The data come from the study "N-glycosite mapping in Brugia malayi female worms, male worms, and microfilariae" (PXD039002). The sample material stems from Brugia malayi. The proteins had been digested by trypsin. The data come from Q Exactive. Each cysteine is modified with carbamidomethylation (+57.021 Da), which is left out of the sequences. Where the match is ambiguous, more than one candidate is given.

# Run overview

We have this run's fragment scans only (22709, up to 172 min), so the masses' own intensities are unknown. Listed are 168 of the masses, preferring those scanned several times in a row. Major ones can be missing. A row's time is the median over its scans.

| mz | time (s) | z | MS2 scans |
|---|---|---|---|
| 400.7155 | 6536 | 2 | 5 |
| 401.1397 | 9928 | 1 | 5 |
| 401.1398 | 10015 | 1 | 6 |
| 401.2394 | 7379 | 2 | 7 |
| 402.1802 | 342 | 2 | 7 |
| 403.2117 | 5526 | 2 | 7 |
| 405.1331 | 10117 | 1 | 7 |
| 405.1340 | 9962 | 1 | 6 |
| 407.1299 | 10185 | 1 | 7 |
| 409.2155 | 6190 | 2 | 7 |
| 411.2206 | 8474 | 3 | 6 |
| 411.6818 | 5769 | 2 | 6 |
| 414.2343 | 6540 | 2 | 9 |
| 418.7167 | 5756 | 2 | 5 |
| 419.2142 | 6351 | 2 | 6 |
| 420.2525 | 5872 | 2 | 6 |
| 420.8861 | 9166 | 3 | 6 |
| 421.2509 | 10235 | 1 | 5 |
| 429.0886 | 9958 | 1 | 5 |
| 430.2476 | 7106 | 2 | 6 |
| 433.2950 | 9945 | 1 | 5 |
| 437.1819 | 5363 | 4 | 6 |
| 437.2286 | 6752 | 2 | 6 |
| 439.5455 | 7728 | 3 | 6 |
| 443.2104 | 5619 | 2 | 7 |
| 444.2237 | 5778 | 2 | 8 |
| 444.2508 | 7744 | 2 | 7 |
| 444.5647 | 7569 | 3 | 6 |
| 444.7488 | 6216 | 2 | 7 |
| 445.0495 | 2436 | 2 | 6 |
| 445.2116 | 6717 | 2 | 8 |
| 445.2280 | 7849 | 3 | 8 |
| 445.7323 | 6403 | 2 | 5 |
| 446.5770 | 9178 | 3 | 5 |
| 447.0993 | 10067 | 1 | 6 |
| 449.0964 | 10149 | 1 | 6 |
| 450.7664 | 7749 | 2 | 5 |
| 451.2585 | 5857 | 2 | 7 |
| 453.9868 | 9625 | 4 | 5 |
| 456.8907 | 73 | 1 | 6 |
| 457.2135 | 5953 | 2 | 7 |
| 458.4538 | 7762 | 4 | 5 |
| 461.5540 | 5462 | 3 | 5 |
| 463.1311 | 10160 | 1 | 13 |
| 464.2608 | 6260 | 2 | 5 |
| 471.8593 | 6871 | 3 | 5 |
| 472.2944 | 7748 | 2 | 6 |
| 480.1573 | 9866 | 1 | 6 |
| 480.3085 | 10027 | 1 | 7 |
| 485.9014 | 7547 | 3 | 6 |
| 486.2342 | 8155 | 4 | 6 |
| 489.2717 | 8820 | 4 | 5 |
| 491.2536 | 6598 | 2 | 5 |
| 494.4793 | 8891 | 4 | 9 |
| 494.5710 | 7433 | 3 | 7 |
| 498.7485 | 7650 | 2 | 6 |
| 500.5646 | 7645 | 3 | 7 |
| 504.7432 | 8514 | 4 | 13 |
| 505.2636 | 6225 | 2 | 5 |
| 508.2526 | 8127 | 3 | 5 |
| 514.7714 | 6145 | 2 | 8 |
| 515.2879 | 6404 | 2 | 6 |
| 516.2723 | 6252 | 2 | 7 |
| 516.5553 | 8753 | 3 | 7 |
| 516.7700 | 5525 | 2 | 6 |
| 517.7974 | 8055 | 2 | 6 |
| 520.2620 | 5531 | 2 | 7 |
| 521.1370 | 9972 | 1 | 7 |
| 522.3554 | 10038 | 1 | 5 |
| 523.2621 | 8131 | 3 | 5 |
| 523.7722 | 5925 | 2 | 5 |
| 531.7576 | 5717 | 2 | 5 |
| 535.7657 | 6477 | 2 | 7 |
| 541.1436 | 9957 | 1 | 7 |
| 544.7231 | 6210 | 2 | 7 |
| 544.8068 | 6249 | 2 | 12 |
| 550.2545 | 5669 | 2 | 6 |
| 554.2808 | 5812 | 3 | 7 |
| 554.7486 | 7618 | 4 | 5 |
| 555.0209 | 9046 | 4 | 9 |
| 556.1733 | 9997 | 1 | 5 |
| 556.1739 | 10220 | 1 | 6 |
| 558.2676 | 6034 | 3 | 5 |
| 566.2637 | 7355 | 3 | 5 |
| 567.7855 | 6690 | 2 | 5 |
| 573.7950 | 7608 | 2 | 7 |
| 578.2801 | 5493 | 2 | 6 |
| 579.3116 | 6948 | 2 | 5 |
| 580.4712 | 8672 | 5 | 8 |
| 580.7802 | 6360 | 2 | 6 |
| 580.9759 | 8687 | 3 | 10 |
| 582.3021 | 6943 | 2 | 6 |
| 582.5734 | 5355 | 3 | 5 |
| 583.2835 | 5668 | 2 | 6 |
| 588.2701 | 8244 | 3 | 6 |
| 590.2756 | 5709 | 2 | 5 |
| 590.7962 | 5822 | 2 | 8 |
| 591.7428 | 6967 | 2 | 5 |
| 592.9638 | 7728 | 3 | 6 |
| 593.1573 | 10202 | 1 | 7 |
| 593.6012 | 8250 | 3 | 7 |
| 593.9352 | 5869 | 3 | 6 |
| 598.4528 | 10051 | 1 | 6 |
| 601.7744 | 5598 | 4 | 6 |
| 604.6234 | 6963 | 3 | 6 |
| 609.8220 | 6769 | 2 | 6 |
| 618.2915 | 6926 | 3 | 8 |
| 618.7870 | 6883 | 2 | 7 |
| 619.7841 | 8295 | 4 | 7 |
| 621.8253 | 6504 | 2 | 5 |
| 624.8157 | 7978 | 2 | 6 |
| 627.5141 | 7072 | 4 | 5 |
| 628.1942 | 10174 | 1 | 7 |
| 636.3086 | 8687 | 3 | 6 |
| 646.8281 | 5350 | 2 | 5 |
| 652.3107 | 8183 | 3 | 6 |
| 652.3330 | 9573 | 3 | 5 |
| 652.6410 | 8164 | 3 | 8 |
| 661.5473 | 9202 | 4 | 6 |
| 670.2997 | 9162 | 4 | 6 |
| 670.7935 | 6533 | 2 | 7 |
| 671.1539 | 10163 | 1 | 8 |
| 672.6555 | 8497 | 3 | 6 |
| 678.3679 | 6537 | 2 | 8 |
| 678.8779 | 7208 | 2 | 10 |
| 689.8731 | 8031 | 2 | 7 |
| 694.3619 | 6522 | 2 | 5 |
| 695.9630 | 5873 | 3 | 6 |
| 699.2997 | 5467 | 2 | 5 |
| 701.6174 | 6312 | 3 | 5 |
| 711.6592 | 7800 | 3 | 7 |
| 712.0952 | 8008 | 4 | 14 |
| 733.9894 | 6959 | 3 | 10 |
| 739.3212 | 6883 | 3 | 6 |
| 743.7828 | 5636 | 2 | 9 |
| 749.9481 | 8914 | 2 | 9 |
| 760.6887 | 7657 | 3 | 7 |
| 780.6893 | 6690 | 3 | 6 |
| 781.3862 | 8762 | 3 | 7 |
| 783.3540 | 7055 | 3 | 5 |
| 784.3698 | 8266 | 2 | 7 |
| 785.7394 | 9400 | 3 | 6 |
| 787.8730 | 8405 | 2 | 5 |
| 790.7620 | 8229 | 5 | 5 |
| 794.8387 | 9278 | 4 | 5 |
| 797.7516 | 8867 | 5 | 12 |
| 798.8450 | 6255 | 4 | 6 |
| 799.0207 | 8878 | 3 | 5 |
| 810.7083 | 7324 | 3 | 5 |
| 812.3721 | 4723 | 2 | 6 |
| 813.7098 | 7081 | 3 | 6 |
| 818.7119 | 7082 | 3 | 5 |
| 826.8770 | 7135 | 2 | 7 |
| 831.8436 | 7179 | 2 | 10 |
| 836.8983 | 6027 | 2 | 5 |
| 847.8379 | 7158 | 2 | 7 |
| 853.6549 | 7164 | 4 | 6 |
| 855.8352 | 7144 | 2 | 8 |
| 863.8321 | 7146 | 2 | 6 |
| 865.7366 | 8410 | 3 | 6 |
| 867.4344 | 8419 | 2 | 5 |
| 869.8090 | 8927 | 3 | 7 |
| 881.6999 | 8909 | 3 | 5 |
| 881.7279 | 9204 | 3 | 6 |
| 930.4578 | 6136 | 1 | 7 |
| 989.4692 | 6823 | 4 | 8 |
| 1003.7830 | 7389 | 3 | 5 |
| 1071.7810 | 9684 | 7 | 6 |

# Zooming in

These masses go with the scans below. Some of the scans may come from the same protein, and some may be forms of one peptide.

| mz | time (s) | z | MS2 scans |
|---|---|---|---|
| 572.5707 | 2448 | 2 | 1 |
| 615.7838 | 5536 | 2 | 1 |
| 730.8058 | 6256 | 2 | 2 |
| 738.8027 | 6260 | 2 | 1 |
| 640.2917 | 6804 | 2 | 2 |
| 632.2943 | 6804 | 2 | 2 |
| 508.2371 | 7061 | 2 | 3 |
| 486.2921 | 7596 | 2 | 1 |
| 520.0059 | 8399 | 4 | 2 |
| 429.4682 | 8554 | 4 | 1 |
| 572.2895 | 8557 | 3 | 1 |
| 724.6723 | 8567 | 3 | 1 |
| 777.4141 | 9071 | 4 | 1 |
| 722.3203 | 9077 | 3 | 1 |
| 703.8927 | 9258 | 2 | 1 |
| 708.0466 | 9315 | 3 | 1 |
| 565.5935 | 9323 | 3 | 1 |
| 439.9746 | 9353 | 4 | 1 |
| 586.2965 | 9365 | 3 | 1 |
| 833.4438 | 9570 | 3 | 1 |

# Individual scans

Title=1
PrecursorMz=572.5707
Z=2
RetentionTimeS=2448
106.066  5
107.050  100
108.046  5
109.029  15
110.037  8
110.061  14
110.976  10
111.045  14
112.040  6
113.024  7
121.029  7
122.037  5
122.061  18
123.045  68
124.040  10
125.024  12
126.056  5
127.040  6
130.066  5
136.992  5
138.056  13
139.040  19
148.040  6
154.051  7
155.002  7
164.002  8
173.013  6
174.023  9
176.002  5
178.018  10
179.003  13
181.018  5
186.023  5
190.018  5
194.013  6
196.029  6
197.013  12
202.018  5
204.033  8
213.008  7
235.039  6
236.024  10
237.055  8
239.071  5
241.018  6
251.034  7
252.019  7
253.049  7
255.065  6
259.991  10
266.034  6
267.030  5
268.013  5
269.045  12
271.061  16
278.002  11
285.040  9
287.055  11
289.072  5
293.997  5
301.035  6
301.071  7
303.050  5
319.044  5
Peak labels: nothing assigned
Suggested sequence: none found

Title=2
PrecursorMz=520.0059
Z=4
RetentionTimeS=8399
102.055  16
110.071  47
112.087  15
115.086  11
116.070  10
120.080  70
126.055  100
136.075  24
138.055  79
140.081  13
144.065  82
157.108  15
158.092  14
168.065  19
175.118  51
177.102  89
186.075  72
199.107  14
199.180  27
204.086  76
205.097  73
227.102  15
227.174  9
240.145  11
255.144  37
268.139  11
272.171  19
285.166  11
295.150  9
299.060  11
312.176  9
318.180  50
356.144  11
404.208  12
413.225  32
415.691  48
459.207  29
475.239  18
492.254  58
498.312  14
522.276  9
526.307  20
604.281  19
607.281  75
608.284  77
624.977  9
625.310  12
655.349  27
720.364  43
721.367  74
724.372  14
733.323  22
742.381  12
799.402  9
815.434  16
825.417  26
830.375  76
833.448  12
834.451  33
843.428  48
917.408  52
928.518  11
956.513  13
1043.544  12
Peak labels: nothing assigned
Suggested sequence: unidentified
Several fragments fit a peptide of similar m/z: GFLIDGYPR, charge 2, m/z 519.27; its peaks: y1 175.118, b2 205.097, y2 272.171, b3 318.180, y4 492.254, y5 607.281, y6 720.364, y7 833.448

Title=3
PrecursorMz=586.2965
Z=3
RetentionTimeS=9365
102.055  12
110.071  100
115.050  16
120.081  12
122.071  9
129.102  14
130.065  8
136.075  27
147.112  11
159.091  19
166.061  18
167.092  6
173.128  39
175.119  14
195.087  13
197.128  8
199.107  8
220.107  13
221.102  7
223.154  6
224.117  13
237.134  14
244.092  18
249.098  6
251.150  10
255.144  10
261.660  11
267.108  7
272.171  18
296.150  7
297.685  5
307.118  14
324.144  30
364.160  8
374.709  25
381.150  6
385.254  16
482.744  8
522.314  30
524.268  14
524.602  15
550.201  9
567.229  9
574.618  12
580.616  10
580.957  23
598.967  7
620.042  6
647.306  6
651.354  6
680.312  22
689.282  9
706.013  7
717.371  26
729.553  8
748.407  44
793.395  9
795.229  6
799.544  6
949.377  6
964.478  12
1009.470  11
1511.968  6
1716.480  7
Peak labels:
mz,ion
175.119,y1 +R
272.171,y2 +P
385.254,y3 +L
522.314,y4 +H
261.660,y4^2+
651.354,y5 +E
748.407,y6 +P
374.709,y6^2+
964.478,y8 +TD
482.744,y8^2+
717.371,y13^2+
524.268,y14^3+ +H
324.144,b2 +WH
567.229,b5 +GGE
680.312,b6 +I
793.395,b7 +I
1009.470,b9 +TD
255.144,y2-NH3
296.150,a2
580.616,parent-NH3^3+
115.050,GG internal
167.092,HG-CO internal
195.087,HG internal
223.154,HL-CO internal
244.092,GGE internal
249.098,EH-H2O internal
251.150,HL internal
267.108,EH internal
364.160,PEH internal
381.150,HGGE internal
102.055,E immonium
110.071,H immonium
159.091,W immonium
524.602,y14^3+ M+1
Suggested sequence: WHGGEIITDPEHLPR, probability 99%
Source protein: Uncharacterized protein (Bma-gei-15, A0A4E9ER22)

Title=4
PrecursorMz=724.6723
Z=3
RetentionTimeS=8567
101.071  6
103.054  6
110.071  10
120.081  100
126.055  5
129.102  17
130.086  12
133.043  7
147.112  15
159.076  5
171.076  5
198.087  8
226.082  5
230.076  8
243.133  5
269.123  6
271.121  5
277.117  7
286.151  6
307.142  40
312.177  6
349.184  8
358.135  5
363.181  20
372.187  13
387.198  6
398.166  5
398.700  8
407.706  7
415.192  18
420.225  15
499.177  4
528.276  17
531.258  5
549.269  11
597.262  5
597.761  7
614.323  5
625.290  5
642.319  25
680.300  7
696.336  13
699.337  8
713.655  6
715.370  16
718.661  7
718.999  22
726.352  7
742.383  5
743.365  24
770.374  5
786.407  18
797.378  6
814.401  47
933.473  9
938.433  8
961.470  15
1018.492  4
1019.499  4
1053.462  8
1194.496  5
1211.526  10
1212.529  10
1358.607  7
Peak labels:
mz,ion
147.112,y1 +K
307.142,y2 +C
420.225,y3 +I
549.269,y4 +E
696.336,y5 +F
938.433,y7 +NQ
1053.462,y8 +D
1211.526,y10 +GT
1358.607,y11 +F
286.151,b2 +RE
415.192,b3 +E
528.276,b4 +L
642.319,b5 +N
743.365,b6 +T
372.187,b6^2+
814.401,b7 +A
407.706,b7^2+
961.470,b8 +F
1018.492,b9 +G
129.102,y1-H2O
130.086,y1-NH3
531.258,y4-H2O
1194.496,y10-NH3
597.262,y10-H2O^2+
597.761,y10-NH3^2+
269.123,b2-NH3
398.166,b3-NH3
625.290,b5-NH3
363.181,b6-H2O^2+
797.378,b7-NH3
398.700,b7-H2O^2+
387.198,a3
614.323,a5
715.370,a6
786.407,a7
933.473,a8
718.661,parent-H2O^3+
718.999,parent-NH3^3+
159.076,GT internal
230.076,DN internal
243.133,EL internal
277.117,FE internal
358.135,DNQ internal
101.071,Q immonium
120.081,F immonium
133.043,C(cam) immonium
1019.499,b9 M+1
1212.529,y10 M+1
Suggested sequence: REELNTAFGTDNQFEICK, probability 99%
Source protein: Ribosome maturation protein SBDS (bma-sbds-1, A0A0K0JM58)

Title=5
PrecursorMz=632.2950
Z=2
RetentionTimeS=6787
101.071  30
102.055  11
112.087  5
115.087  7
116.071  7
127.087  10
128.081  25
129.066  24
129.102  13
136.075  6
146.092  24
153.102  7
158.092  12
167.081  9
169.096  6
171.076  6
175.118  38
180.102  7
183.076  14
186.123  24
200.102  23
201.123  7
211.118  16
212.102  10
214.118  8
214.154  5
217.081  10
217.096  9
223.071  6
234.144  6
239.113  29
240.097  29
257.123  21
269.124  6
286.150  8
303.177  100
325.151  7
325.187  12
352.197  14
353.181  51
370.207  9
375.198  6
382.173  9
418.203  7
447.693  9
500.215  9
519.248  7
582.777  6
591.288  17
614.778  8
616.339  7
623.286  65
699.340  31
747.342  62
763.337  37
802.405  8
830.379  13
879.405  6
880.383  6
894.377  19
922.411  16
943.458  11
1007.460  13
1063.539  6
Peak labels:
mz,ion
175.118,y1 +R
303.177,y2 +Q
418.203,y3 +D
519.248,y4 +T
747.342,y6 +PM
894.377,y7 +M(+15.99)
447.693,y7^2+
1007.460,y8 +I
257.123,b2 +QQ
370.207,b3 +I
158.092,y1-NH3
286.150,y2-NH3
830.379,y7-CH4SO
943.458,y8-CH4SO
239.113,b2-H2O
240.097,b2-NH3
352.197,b3-H2O
353.181,b3-NH3
500.215,b4-NH3
101.071,a1
623.286,parent-H2O^2+
217.081,TD internal
112.087,R-NH3 immonium
Suggested sequence: QQIM(+15.99)PMTDQR, probability 70%; QQIMPM(+15.99)TDQR, probability 30%
The fragments leave the site open.
Source protein: Bm5053 (Bm5053, A0A0H5SEQ6)

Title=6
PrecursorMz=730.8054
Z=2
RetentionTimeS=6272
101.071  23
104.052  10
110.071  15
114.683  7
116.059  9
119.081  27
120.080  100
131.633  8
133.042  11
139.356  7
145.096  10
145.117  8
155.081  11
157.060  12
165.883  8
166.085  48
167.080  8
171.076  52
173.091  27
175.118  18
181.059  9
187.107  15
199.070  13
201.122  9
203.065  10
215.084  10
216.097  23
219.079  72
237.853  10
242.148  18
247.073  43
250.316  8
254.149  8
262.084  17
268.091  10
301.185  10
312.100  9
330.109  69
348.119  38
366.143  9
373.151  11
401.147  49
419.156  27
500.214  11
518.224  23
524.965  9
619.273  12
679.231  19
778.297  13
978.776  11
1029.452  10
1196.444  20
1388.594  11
Peak labels:
mz,ion
166.085,y1 +F
247.073,b2 +DM
348.119,b3 +T
419.156,b4 +A
518.224,b5 +V
619.273,b6 +T
1196.444,b11
330.109,b3-H2O
401.147,b4-H2O
500.214,b5-H2O
219.079,a2
145.096,TA-CO internal
155.081,TA-H2O internal
173.091,TA internal
201.122,VT internal
203.065,SD internal
216.097,SQ internal
262.084,TC internal
101.071,Q immonium
104.052,M immonium
120.080,F immonium
133.042,C(cam) immonium
Suggested sequence: DMTAVTCSQSDVF, probability 99%
Source protein: Bm5053 (Bm5053, A0A0H5SEQ6)

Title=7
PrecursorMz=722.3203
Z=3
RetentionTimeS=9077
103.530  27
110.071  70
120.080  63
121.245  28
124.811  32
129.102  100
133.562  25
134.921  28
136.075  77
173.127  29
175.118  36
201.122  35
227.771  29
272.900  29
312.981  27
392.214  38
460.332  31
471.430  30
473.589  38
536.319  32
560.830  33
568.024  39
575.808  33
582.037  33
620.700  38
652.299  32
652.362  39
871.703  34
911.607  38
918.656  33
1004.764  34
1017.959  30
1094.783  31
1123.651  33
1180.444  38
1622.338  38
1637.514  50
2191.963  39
Peak labels: nothing assigned
Suggested sequence: unassigned

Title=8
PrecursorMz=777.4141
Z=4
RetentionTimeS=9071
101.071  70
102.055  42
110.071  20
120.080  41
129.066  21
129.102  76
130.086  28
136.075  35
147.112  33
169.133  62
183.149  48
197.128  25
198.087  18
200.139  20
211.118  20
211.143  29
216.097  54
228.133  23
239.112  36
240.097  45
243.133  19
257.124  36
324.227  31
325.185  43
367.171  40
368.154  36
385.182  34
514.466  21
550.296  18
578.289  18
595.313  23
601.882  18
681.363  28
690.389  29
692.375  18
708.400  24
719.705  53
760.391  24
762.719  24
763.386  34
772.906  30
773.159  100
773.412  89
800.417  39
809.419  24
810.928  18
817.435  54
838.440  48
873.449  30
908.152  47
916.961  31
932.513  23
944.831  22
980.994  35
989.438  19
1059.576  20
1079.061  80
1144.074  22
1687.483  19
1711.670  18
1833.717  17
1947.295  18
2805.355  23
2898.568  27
Peak labels:
mz,ion
147.112,y1 +K
817.435,y8
1059.576,y10 +NK
809.419,y15^2+
873.449,y16^2+ +Q
916.961,y17^2+ +S
980.994,y18^2+ +Q
1079.061,y20^2+ +PV
719.705,y20^3+
762.719,y21^3+ +E
800.417,y22^3+ +L
908.152,y25^3+ +PLL
681.363,y25^4+
257.124,b2 +QQ
385.182,b3 +Q
595.313,b5 +PL
708.400,b6 +L
129.102,y1-H2O
130.086,y1-NH3
239.112,b2-H2O
240.097,b2-NH3
367.171,b3-H2O
368.154,b3-NH3
578.289,b5-NH3
690.389,b6-H2O
932.513,b8-H2O
101.071,a1
772.906,parent-H2O^4+
773.159,parent-NH3^4+
169.133,PV-CO internal
183.149,PL-CO internal
197.128,PV internal
198.087,QS-H2O internal
200.139,VQ-CO internal
211.143,PL internal
216.097,QS internal
228.133,VQ internal
243.133,LE internal
324.227,PLL internal
325.185,PVQ internal
102.055,E immonium
773.412,parent-NH3^4+ M+1
Suggested sequence: QQQPLLLEPVQSQVTDDKNKPSSGQTIK, probability 90%
Source protein: Bm2216 (Bm2216, A0A0K0J4Z3)

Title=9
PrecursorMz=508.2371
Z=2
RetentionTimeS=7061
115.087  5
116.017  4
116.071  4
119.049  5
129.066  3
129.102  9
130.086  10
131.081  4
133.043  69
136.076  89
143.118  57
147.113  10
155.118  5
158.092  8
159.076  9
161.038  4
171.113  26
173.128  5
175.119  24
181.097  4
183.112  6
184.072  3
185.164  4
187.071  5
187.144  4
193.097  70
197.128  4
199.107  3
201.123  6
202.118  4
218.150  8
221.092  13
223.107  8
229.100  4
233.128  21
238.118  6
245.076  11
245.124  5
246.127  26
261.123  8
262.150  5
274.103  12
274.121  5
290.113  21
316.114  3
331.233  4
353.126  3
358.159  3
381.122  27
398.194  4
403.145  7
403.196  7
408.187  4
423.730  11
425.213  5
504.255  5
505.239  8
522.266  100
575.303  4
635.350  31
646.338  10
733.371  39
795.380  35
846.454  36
Peak labels:
mz,ion
175.119,y1 +R
262.150,y2 +S
425.213,y3 +Y
522.266,y4 +P
635.350,y5 +L
795.380,y6 +C
398.194,y6^2+
221.092,b2 +GY
381.122,b3 +C
158.092,y1-NH3
245.124,y2-NH3
408.187,y3-NH3
504.255,y4-H2O
505.239,y4-NH3
193.097,a2
353.126,a3
233.128,PY-CO internal
246.127,CL-CO internal
261.123,PY internal
274.121,CL internal
133.043,C(cam) immonium
136.076,Y immonium
Suggested sequence: GYCLPYSR, probability 99%
Source protein: Bm5053 (Bm5053, A0A0H5SEQ6)

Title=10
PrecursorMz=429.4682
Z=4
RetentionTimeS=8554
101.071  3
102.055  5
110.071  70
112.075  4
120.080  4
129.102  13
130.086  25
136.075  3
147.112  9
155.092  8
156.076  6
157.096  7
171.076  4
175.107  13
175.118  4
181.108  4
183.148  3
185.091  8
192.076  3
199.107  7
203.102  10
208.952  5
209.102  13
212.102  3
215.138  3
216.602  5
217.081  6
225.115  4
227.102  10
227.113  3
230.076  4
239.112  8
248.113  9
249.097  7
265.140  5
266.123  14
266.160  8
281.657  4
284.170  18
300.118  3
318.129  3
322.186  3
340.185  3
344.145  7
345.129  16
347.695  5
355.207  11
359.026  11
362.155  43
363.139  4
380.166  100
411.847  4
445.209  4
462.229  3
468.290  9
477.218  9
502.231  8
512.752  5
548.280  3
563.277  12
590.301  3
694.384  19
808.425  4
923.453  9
Peak labels:
mz,ion
147.112,y1 +K
284.170,y2 +H
355.207,y3 +A
468.290,y4 +I
694.384,y6 +PE
347.695,y6^2+
808.425,y7 +N
923.453,y8 +D
462.229,y8^2+
512.752,y9^2+ +T
563.277,y10^2+ +T
266.123,b2 +HQ
380.166,b3 +N
477.218,b4 +P
239.112,b4^2+
590.301,b5 +L
129.102,y1-H2O
130.086,y1-NH3
266.160,y2-H2O
248.113,b2-H2O
249.097,b2-NH3
362.155,b3-H2O
363.139,b3-NH3
445.209,b8-H2O^2+
502.231,b9-H2O^2+
175.107,TT-CO internal
181.108,AH-CO internal
185.091,TT-H2O internal
199.107,PE-CO internal
203.102,TT internal
209.102,AH internal
212.102,NP internal
215.138,LT internal
217.081,TD internal
227.102,PE internal
230.076,DN internal
300.118,TTD-H2O internal
318.129,TTD internal
322.186,IAH internal
340.185,PEI internal
548.280,PEIAH internal
101.071,Q immonium
102.055,E immonium
110.071,H immonium
Suggested sequence: HQNPLTTDNPEIAHK, probability 99%
Source protein: Uncharacterized protein (Bma-gei-15, A0A4E9ER22)

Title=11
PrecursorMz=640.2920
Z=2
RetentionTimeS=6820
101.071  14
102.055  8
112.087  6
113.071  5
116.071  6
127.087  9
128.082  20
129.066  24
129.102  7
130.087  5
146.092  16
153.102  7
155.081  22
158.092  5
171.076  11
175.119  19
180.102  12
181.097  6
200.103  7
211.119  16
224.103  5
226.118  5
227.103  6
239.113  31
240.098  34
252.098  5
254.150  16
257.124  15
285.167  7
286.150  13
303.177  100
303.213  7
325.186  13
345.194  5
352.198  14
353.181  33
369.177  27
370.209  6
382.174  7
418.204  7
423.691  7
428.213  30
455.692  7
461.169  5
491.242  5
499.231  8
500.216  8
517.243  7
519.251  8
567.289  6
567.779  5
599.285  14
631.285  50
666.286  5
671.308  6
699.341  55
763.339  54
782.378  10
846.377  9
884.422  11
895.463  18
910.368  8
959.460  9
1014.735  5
Peak labels:
mz,ion
175.119,y1 +R
303.177,y2 +Q
418.204,y3 +D
519.251,y4 +T
666.286,y5 +M(+15.99)
763.339,y6 +P
382.174,y6^2+
910.368,y7 +M(+15.99)
455.692,y7^2+
257.124,b2 +QQ
370.209,b3 +I
517.243,b4 +M(+15.99)
158.092,y1-NH3
285.167,y2-H2O
286.150,y2-NH3
699.341,y6-CH4SO
846.377,y7-CH4SO
423.691,y7-CH4SO^2+
959.460,y8-CH4SO
239.113,b2-H2O
240.098,b2-NH3
352.198,b3-H2O
353.181,b3-NH3
499.231,b4-H2O
500.216,b4-NH3
101.071,a1
631.285,parent-H2O^2+
461.169,PM(+15.99)TD internal
112.087,R-NH3 immonium
Suggested sequence: QQIM(+15.99)PM(+15.99)TDQR, probability 99%
Source protein: Bm5053 (Bm5053, A0A0H5SEQ6)

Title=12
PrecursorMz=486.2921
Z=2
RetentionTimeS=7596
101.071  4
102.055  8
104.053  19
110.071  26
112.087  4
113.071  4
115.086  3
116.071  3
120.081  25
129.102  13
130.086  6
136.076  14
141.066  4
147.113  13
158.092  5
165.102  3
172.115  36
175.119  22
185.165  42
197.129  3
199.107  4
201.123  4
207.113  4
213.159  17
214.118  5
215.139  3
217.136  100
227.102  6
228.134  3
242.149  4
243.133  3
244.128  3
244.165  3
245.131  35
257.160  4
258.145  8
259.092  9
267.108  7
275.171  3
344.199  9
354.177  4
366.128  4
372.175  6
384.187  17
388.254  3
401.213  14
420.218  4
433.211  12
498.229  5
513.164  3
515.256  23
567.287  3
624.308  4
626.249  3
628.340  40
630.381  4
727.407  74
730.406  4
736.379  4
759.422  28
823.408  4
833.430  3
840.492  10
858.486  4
Peak labels:
mz,ion
147.113,y1 +K
275.171,y2 +Q
388.254,y3 +L
630.381,y5 +EL
759.422,y6 +E
858.486,y7 +V
213.159,b2 +LV
129.102,y1-H2O
130.086,y1-NH3
257.160,y2-H2O
258.145,y2-NH3
185.165,a2
101.071,Q immonium
102.055,E immonium
Suggested sequence: LVEELLQK, probability 98%
Source protein: Ribosome maturation protein SBDS (bma-sbds-1, A0A0K0JM58)

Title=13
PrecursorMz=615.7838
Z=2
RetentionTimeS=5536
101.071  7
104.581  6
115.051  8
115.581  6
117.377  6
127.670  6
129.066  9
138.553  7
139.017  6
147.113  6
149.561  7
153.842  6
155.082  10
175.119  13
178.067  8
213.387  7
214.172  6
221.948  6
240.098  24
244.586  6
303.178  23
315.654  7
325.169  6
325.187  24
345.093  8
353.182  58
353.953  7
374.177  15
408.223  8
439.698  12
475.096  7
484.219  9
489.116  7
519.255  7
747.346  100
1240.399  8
Relative to scan 11, the neutral mass is about 49.02 Da lighter. The peaks in common include that scan's y1, y2 and y4.
Peak labels:
mz,ion
175.119,y1 +R
303.178,y2 +Q
519.255,y4 +TD
747.346,y6 +PM
374.177,y6^2+
439.698,y7^2+ +M
240.098,b2 +(-17.03)-QQ
353.182,b3 +I
484.219,b4 +M
325.187,a3
101.071,Q immonium
Suggested sequence: (-17.03)-QQIMPMTDQR, probability 99%
Source protein: Bm5053 (Bm5053, A0A0H5SEQ6)

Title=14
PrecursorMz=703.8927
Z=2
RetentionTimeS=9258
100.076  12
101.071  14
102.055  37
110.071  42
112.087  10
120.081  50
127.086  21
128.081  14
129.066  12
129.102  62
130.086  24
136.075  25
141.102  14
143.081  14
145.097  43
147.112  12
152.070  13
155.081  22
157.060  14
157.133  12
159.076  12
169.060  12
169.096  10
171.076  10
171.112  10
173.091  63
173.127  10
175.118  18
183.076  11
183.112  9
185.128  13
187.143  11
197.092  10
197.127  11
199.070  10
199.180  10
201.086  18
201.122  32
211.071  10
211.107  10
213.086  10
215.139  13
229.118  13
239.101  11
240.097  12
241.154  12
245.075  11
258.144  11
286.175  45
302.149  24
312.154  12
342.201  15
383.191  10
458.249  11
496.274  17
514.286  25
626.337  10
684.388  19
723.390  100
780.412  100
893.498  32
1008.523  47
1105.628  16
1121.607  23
Peak labels:
mz,ion
302.149,y2 +PW
458.249,y3 +R
626.337,y5 +PA
723.390,y6 +P
780.412,y7 +G
893.498,y8 +L
1008.523,y9 +D
1121.607,y10 +L
173.091,b2 +TA
286.175,b3 +L
514.286,b5 +LD
684.388,b7 +LG
1105.628,b11
155.081,b2-H2O
496.274,b5-H2O
145.097,a2
141.102,PA-CO internal
157.133,AL-CO internal
169.096,PA internal
171.112,LG internal
185.128,AL internal
201.122,LD-CO internal
229.118,LD internal
342.201,LLD internal
383.191,DLGP internal
112.087,R-NH3 immonium
Suggested sequence: TALLDLGPPARPW, probability 99%
Source protein: Bm7553 (Bm7553, A0A0K0JSV6)

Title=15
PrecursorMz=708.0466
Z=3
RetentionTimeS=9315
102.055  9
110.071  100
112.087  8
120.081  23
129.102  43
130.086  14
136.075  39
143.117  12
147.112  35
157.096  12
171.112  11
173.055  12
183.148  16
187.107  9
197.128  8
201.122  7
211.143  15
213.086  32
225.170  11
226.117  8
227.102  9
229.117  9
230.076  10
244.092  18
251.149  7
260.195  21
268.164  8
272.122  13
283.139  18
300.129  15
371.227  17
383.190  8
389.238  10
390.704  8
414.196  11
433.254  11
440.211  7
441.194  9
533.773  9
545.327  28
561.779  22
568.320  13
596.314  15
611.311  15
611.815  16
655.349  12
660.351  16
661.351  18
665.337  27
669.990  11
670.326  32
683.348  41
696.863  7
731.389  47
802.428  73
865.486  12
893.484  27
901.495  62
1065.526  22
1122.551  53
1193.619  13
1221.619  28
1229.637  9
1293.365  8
Peak labels:
mz,ion
147.112,y1 +K
260.195,y2 +L
389.238,y3 +E
545.327,y5 +GV
660.351,y6 +D
731.389,y7 +A
802.428,y8 +A
901.495,y9 +V
1229.637,y13
433.254,b3 +RLY
596.314,b4 +Y
683.348,b5 +S
390.704,b6^2+ +P
893.484,b7 +I
1065.526,b9 +GD
1122.551,b10 +G
561.779,b10^2+
1221.619,b11 +V
611.311,b11^2+
129.102,y1-H2O
130.086,y1-NH3
371.227,y3-H2O
665.337,b5-H2O
568.320,a4
655.349,a5
865.486,a7
1193.619,a11
143.117,IG-CO internal
157.096,GV internal
171.112,IG internal
173.055,GD internal
183.148,PI-CO internal
201.122,VE-CO internal
211.143,PI internal
229.117,VE internal
230.076,GDG internal
244.092,ADG internal
268.164,PIG internal
272.122,DGV internal
383.190,PIGD internal
440.211,PIGDG internal
102.055,E immonium
112.087,R-NH3 immonium
136.075,Y immonium
611.815,b11^2+ M+1
Suggested sequence: RLYYSPIGDGVVAADGVELK, probability 99%
Source protein: Uncharacterized protein (Bma-gei-15, A0A4E9ER22)

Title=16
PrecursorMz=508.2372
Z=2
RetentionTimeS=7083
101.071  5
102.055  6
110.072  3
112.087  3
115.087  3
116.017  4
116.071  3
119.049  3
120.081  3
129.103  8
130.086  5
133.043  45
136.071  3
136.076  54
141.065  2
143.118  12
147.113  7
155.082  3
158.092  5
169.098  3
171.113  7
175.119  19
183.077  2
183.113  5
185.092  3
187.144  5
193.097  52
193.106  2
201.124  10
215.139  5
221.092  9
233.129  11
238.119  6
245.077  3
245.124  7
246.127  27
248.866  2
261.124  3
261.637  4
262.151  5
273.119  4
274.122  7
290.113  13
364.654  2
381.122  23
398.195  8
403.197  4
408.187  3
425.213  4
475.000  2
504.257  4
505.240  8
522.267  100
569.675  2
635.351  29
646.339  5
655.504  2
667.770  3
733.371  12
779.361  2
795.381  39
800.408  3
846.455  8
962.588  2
The same precursor as scan 9 and at about the same time. Shared peaks include that scan's b3, y1, y2, y3, y4, y5, y6 and y6^2+.
Peak labels:
mz,ion
175.119,y1 +R
262.151,y2 +S
425.213,y3 +Y
522.267,y4 +P
261.637,y4^2+
635.351,y5 +L
795.381,y6 +C
398.195,y6^2+
221.092,b2 +GY
381.122,b3 +C
158.092,y1-NH3
245.124,y2-NH3
408.187,y3-NH3
504.257,y4-H2O
505.240,y4-NH3
193.097,a2
233.129,PY-CO internal
246.127,CL-CO internal
261.124,PY internal
274.122,CL internal
112.087,R-NH3 immonium
133.043,C(cam) immonium
136.076,Y immonium
Suggested sequence: GYCLPYSR, probability 99%
Source protein: Bm5053 (Bm5053, A0A0H5SEQ6)

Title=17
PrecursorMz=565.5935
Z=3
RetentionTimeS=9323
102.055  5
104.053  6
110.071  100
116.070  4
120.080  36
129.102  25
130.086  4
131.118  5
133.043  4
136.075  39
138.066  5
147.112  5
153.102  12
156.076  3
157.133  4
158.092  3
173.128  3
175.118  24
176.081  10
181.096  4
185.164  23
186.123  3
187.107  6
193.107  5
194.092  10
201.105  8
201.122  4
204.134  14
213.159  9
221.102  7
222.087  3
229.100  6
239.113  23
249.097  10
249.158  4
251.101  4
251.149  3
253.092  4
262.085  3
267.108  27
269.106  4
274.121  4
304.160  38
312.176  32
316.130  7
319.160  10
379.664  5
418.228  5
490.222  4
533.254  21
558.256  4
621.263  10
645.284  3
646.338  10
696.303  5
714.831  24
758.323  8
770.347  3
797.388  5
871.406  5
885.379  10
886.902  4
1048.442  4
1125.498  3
Peak labels:
mz,ion
175.118,y1 +R
304.160,y2 +E
490.222,y4 +AD
621.263,y5 +M
758.323,y6 +H
379.664,y6^2+
871.406,y7 +L
714.831,y12^2+
267.108,b2 +HE
696.303,b12^2+
158.092,y1-NH3
770.347,y13-H2O^2+
249.097,b2-H2O
239.113,a2
173.128,SL-CO internal
201.105,PM-CO internal
201.122,SL internal
229.100,PM internal
251.149,LH internal
269.106,HM internal
316.130,PMS internal
558.256,PMSLE internal
102.055,E immonium
104.053,M immonium
110.071,H immonium
Suggested sequence: HEPMSLELHMADER, probability 99%
Source protein: Bm7553 (Bm7553, A0A0K0JSV6)

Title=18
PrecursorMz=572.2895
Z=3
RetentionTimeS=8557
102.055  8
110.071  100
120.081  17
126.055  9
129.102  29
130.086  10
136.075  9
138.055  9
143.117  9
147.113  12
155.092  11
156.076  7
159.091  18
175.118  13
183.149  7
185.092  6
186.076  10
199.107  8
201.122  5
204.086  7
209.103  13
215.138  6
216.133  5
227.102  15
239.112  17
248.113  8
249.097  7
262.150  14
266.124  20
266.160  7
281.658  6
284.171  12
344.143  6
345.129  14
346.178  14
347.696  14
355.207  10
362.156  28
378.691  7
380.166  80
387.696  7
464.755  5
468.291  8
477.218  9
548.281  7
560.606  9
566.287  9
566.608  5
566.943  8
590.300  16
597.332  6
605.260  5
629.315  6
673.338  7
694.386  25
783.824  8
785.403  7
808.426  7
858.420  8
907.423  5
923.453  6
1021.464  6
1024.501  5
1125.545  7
Same neutral mass as scan 10, at another charge and at about the same time. The peaks in common include that scan's y1, y2, y3, y4, y6, y6^2+, y7 and y8.
Peak labels:
mz,ion
147.113,y1 +K
284.171,y2 +H
355.207,y3 +A
468.291,y4 +I
597.332,y5 +E
694.386,y6 +P
347.696,y6^2+
808.426,y7 +N
923.453,y8 +D
1024.501,y9 +T
1125.545,y10 +T
266.124,b2 +HQ
380.166,b3 +N
477.218,b4 +P
239.112,b4^2+
590.300,b5 +L
346.178,b6^2+ +T
907.423,b8 +TD
1021.464,b9 +N
129.102,y1-H2O
130.086,y1-NH3
266.160,y2-H2O
248.113,b2-H2O
249.097,b2-NH3
362.156,b3-H2O
673.338,b6-H2O
387.696,b7-H2O^2+
566.287,parent-H2O^3+
566.608,parent-NH3^3+
199.107,PE-CO internal
209.103,AH internal
215.138,LT internal
227.102,PE internal
548.281,PEIAH internal
102.055,E immonium
110.071,H immonium
566.943,parent-NH3^3+ M+1
Suggested sequence: HQNPLTTDNPEIAHK, probability 99%
Source protein: Uncharacterized protein (Bma-gei-15, A0A4E9ER22)

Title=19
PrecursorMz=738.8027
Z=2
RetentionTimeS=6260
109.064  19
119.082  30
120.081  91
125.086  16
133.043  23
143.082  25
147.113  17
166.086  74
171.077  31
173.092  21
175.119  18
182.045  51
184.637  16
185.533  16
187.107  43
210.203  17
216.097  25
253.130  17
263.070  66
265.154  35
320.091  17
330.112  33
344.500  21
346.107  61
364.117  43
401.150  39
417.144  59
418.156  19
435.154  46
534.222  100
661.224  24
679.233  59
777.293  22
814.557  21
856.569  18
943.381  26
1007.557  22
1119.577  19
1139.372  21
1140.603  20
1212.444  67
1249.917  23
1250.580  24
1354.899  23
Relative to scan 6, the neutral mass is about 15.99 Da heavier. Recurring here: scan 6's y1. Shifted by that mass: scan 6's b2 to 263.070, b3 to 364.117, b4 to 435.154, b5 to 534.222, b11 to 1212.444.
Peak labels:
mz,ion
166.086,y1 +F
265.154,y2 +V
943.381,y8
263.070,b2 +DM(+15.99)
364.117,b3 +T
435.154,b4 +A
534.222,b5 +V
1212.444,b11
346.107,b3-H2O
417.144,b4-H2O
777.293,b7-H2O
173.092,TA internal
216.097,SQ internal
418.156,SQSD internal
120.081,F immonium
133.043,C(cam) immonium
Suggested sequence: DM(+15.99)TAVTCSQSDVF, probability 99%
Source protein: Bm5053 (Bm5053, A0A0H5SEQ6)

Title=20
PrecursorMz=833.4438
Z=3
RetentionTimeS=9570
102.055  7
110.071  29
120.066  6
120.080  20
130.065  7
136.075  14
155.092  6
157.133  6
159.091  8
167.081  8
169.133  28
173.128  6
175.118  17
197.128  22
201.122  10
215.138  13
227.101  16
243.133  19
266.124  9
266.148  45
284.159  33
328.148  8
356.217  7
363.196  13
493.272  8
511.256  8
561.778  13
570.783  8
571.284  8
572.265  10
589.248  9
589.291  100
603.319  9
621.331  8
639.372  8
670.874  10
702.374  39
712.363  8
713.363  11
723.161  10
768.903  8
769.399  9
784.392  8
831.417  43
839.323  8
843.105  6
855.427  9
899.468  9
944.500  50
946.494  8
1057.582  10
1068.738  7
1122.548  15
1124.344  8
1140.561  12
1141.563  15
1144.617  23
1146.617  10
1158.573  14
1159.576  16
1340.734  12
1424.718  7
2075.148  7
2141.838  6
Peak labels:
mz,ion
175.118,y1 +R
363.196,y3 +TS
589.291,y5 +PE
702.374,y6 +I
831.417,y7 +E
944.500,y8 +L
1057.582,y9 +I
1144.617,y10 +S
1340.734,y12 +PV
670.874,y12^2+
243.133,b2 +EL
356.217,b3 +I
493.272,b4 +H
621.331,b5 +Q
784.392,b6 +Y
855.427,b7 +A
1158.573,b10 +TTT
571.284,y5-H2O
572.265,y5-NH3
603.319,b5-H2O
1140.561,b10-H2O
570.783,b10-H2O^2+
712.363,b13-H2O^2+
768.903,b14-H2O^2+
769.399,b14-NH3^2+
102.055,a1
215.138,a2
169.133,PV-CO internal
173.128,SI-CO internal
197.128,PV internal
201.122,SI internal
227.101,PE internal
266.124,HQ internal
266.148,PVS-H2O internal
284.159,PVS internal
328.148,PET internal
639.372,PVSILE internal
110.071,H immonium
136.075,Y immonium
1141.563,b10-H2O M+1
1159.576,b10 M+1
Suggested sequence: ELIHQYATTTPVSILEIPETSR, probability 99%
Source protein: Uncharacterized protein (Bma-gei-15, A0A4E9ER22)

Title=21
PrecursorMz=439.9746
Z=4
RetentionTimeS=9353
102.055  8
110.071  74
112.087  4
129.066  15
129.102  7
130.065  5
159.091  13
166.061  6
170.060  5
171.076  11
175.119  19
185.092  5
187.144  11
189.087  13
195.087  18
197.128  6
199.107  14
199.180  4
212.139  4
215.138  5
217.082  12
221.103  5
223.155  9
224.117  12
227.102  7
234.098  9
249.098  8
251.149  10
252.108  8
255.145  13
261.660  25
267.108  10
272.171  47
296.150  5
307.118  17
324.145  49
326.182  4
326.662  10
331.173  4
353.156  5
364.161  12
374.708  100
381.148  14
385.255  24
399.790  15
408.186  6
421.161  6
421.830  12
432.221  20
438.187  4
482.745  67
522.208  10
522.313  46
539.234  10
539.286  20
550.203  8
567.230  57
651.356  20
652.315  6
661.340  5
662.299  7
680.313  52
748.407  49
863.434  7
Same neutral mass as scan 3, in a different charge state and at about the same time. The peaks in common include that scan's y2, y3, y4, y4^2+, y5, y6, y6^2+ and y8^2+.
Peak labels:
mz,ion
175.119,y1 +R
272.171,y2 +P
385.255,y3 +L
522.313,y4 +H
261.660,y4^2+
651.356,y5 +E
326.182,y5^2+
748.407,y6 +P
374.708,y6^2+
863.434,y7 +D
432.221,y7^2+
482.745,y8^2+ +T
539.286,y9^2+ +I
324.145,b2 +WH
438.187,b4 +GG
567.230,b5 +E
680.313,b6 +I
255.145,y2-NH3
662.299,b6-H2O
296.150,a2
539.234,a5
652.315,a6
187.144,IT-CO internal
189.087,TD-CO internal
195.087,HG internal
197.128,IT-H2O internal
199.107,PE-CO internal
215.138,IT internal
217.082,TD internal
223.155,HL-CO internal
227.102,PE internal
249.098,EH-H2O internal
251.149,HL internal
252.108,HGG internal
267.108,EH internal
364.161,PEH internal
381.148,HGGE internal
102.055,E immonium
110.071,H immonium
112.087,R-NH3 immonium
159.091,W immonium
Suggested sequence: WHGGEIITDPEHLPR, probability 99%
Source protein: Uncharacterized protein (Bma-gei-15, A0A4E9ER22)

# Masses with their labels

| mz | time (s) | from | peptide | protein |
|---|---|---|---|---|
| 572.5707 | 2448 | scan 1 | no label | - |
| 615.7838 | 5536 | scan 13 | (-17.03)-QQIMPMTDQR | Bm5053 (A0A0H5SEQ6) |
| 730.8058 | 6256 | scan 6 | DMTAVTCSQSDVF | Bm5053 (A0A0H5SEQ6) |
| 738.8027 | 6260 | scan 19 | DM(+15.99)TAVTCSQSDVF | Bm5053 (A0A0H5SEQ6) |
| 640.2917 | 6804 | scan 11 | QQIM(+15.99)PM(+15.99)TDQR | Bm5053 (A0A0H5SEQ6) |
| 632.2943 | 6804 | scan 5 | QQIM(+15.99)PMTDQR (site uncertain) | Bm5053 (A0A0H5SEQ6) |
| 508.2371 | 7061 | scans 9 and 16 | GYCLPYSR | Bm5053 (A0A0H5SEQ6) |
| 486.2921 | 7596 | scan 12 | LVEELLQK | bma-sbds-1 |
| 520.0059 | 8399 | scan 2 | no label | - |
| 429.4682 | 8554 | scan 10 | HQNPLTTDNPEIAHK | Bma-gei-15 |
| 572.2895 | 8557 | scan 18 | HQNPLTTDNPEIAHK | Bma-gei-15 |
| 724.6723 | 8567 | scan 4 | REELNTAFGTDNQFEICK | bma-sbds-1 |
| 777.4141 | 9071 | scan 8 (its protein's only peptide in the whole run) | QQQPLLLEPVQSQVTDDKNKPSSGQTIK | Bm2216 (A0A0K0J4Z3) (rests on one peptide) |
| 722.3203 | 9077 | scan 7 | no label | - |
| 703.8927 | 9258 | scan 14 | TALLDLGPPARPW | Bm7553 (A0A0K0JSV6) |
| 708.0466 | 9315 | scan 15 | RLYYSPIGDGVVAADGVELK | Bma-gei-15 |
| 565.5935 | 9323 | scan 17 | HEPMSLELHMADER | Bm7553 (A0A0K0JSV6) |
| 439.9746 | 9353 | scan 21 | WHGGEIITDPEHLPR | Bma-gei-15 |
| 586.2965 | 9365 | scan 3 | WHGGEIITDPEHLPR | Bma-gei-15 |
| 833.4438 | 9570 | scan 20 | ELIHQYATTTPVSILEIPETSR | Bma-gei-15 |

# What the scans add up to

- Scans 3, 10, 15, 18, 20 and 21: 4 peptides of Uncharacterized protein (Bma-gei-15, A0A4E9ER22). These scans cover residues 223-237, 243-262, 428-449 and 500-514 of its 553 residues.
- Scans 4 and 12: 2 peptides of Ribosome maturation protein SBDS (bma-sbds-1, A0A0K0JM58). These scans cover residues 70-87 and 222-229 of its 253 residues.
- Scans 5, 6, 9, 11, 13, 16 and 19: 3 peptides of Bm5053 (Bm5053, A0A0H5SEQ6). These scans cover residues 424-431, 573-582 and 590-602 of its 602 residues.
- Scans 14 and 17: 2 peptides of Bm7553 (Bm7553, A0A0K0JSV6). These scans cover residues 50-63 and 210-222 of its 222 residues.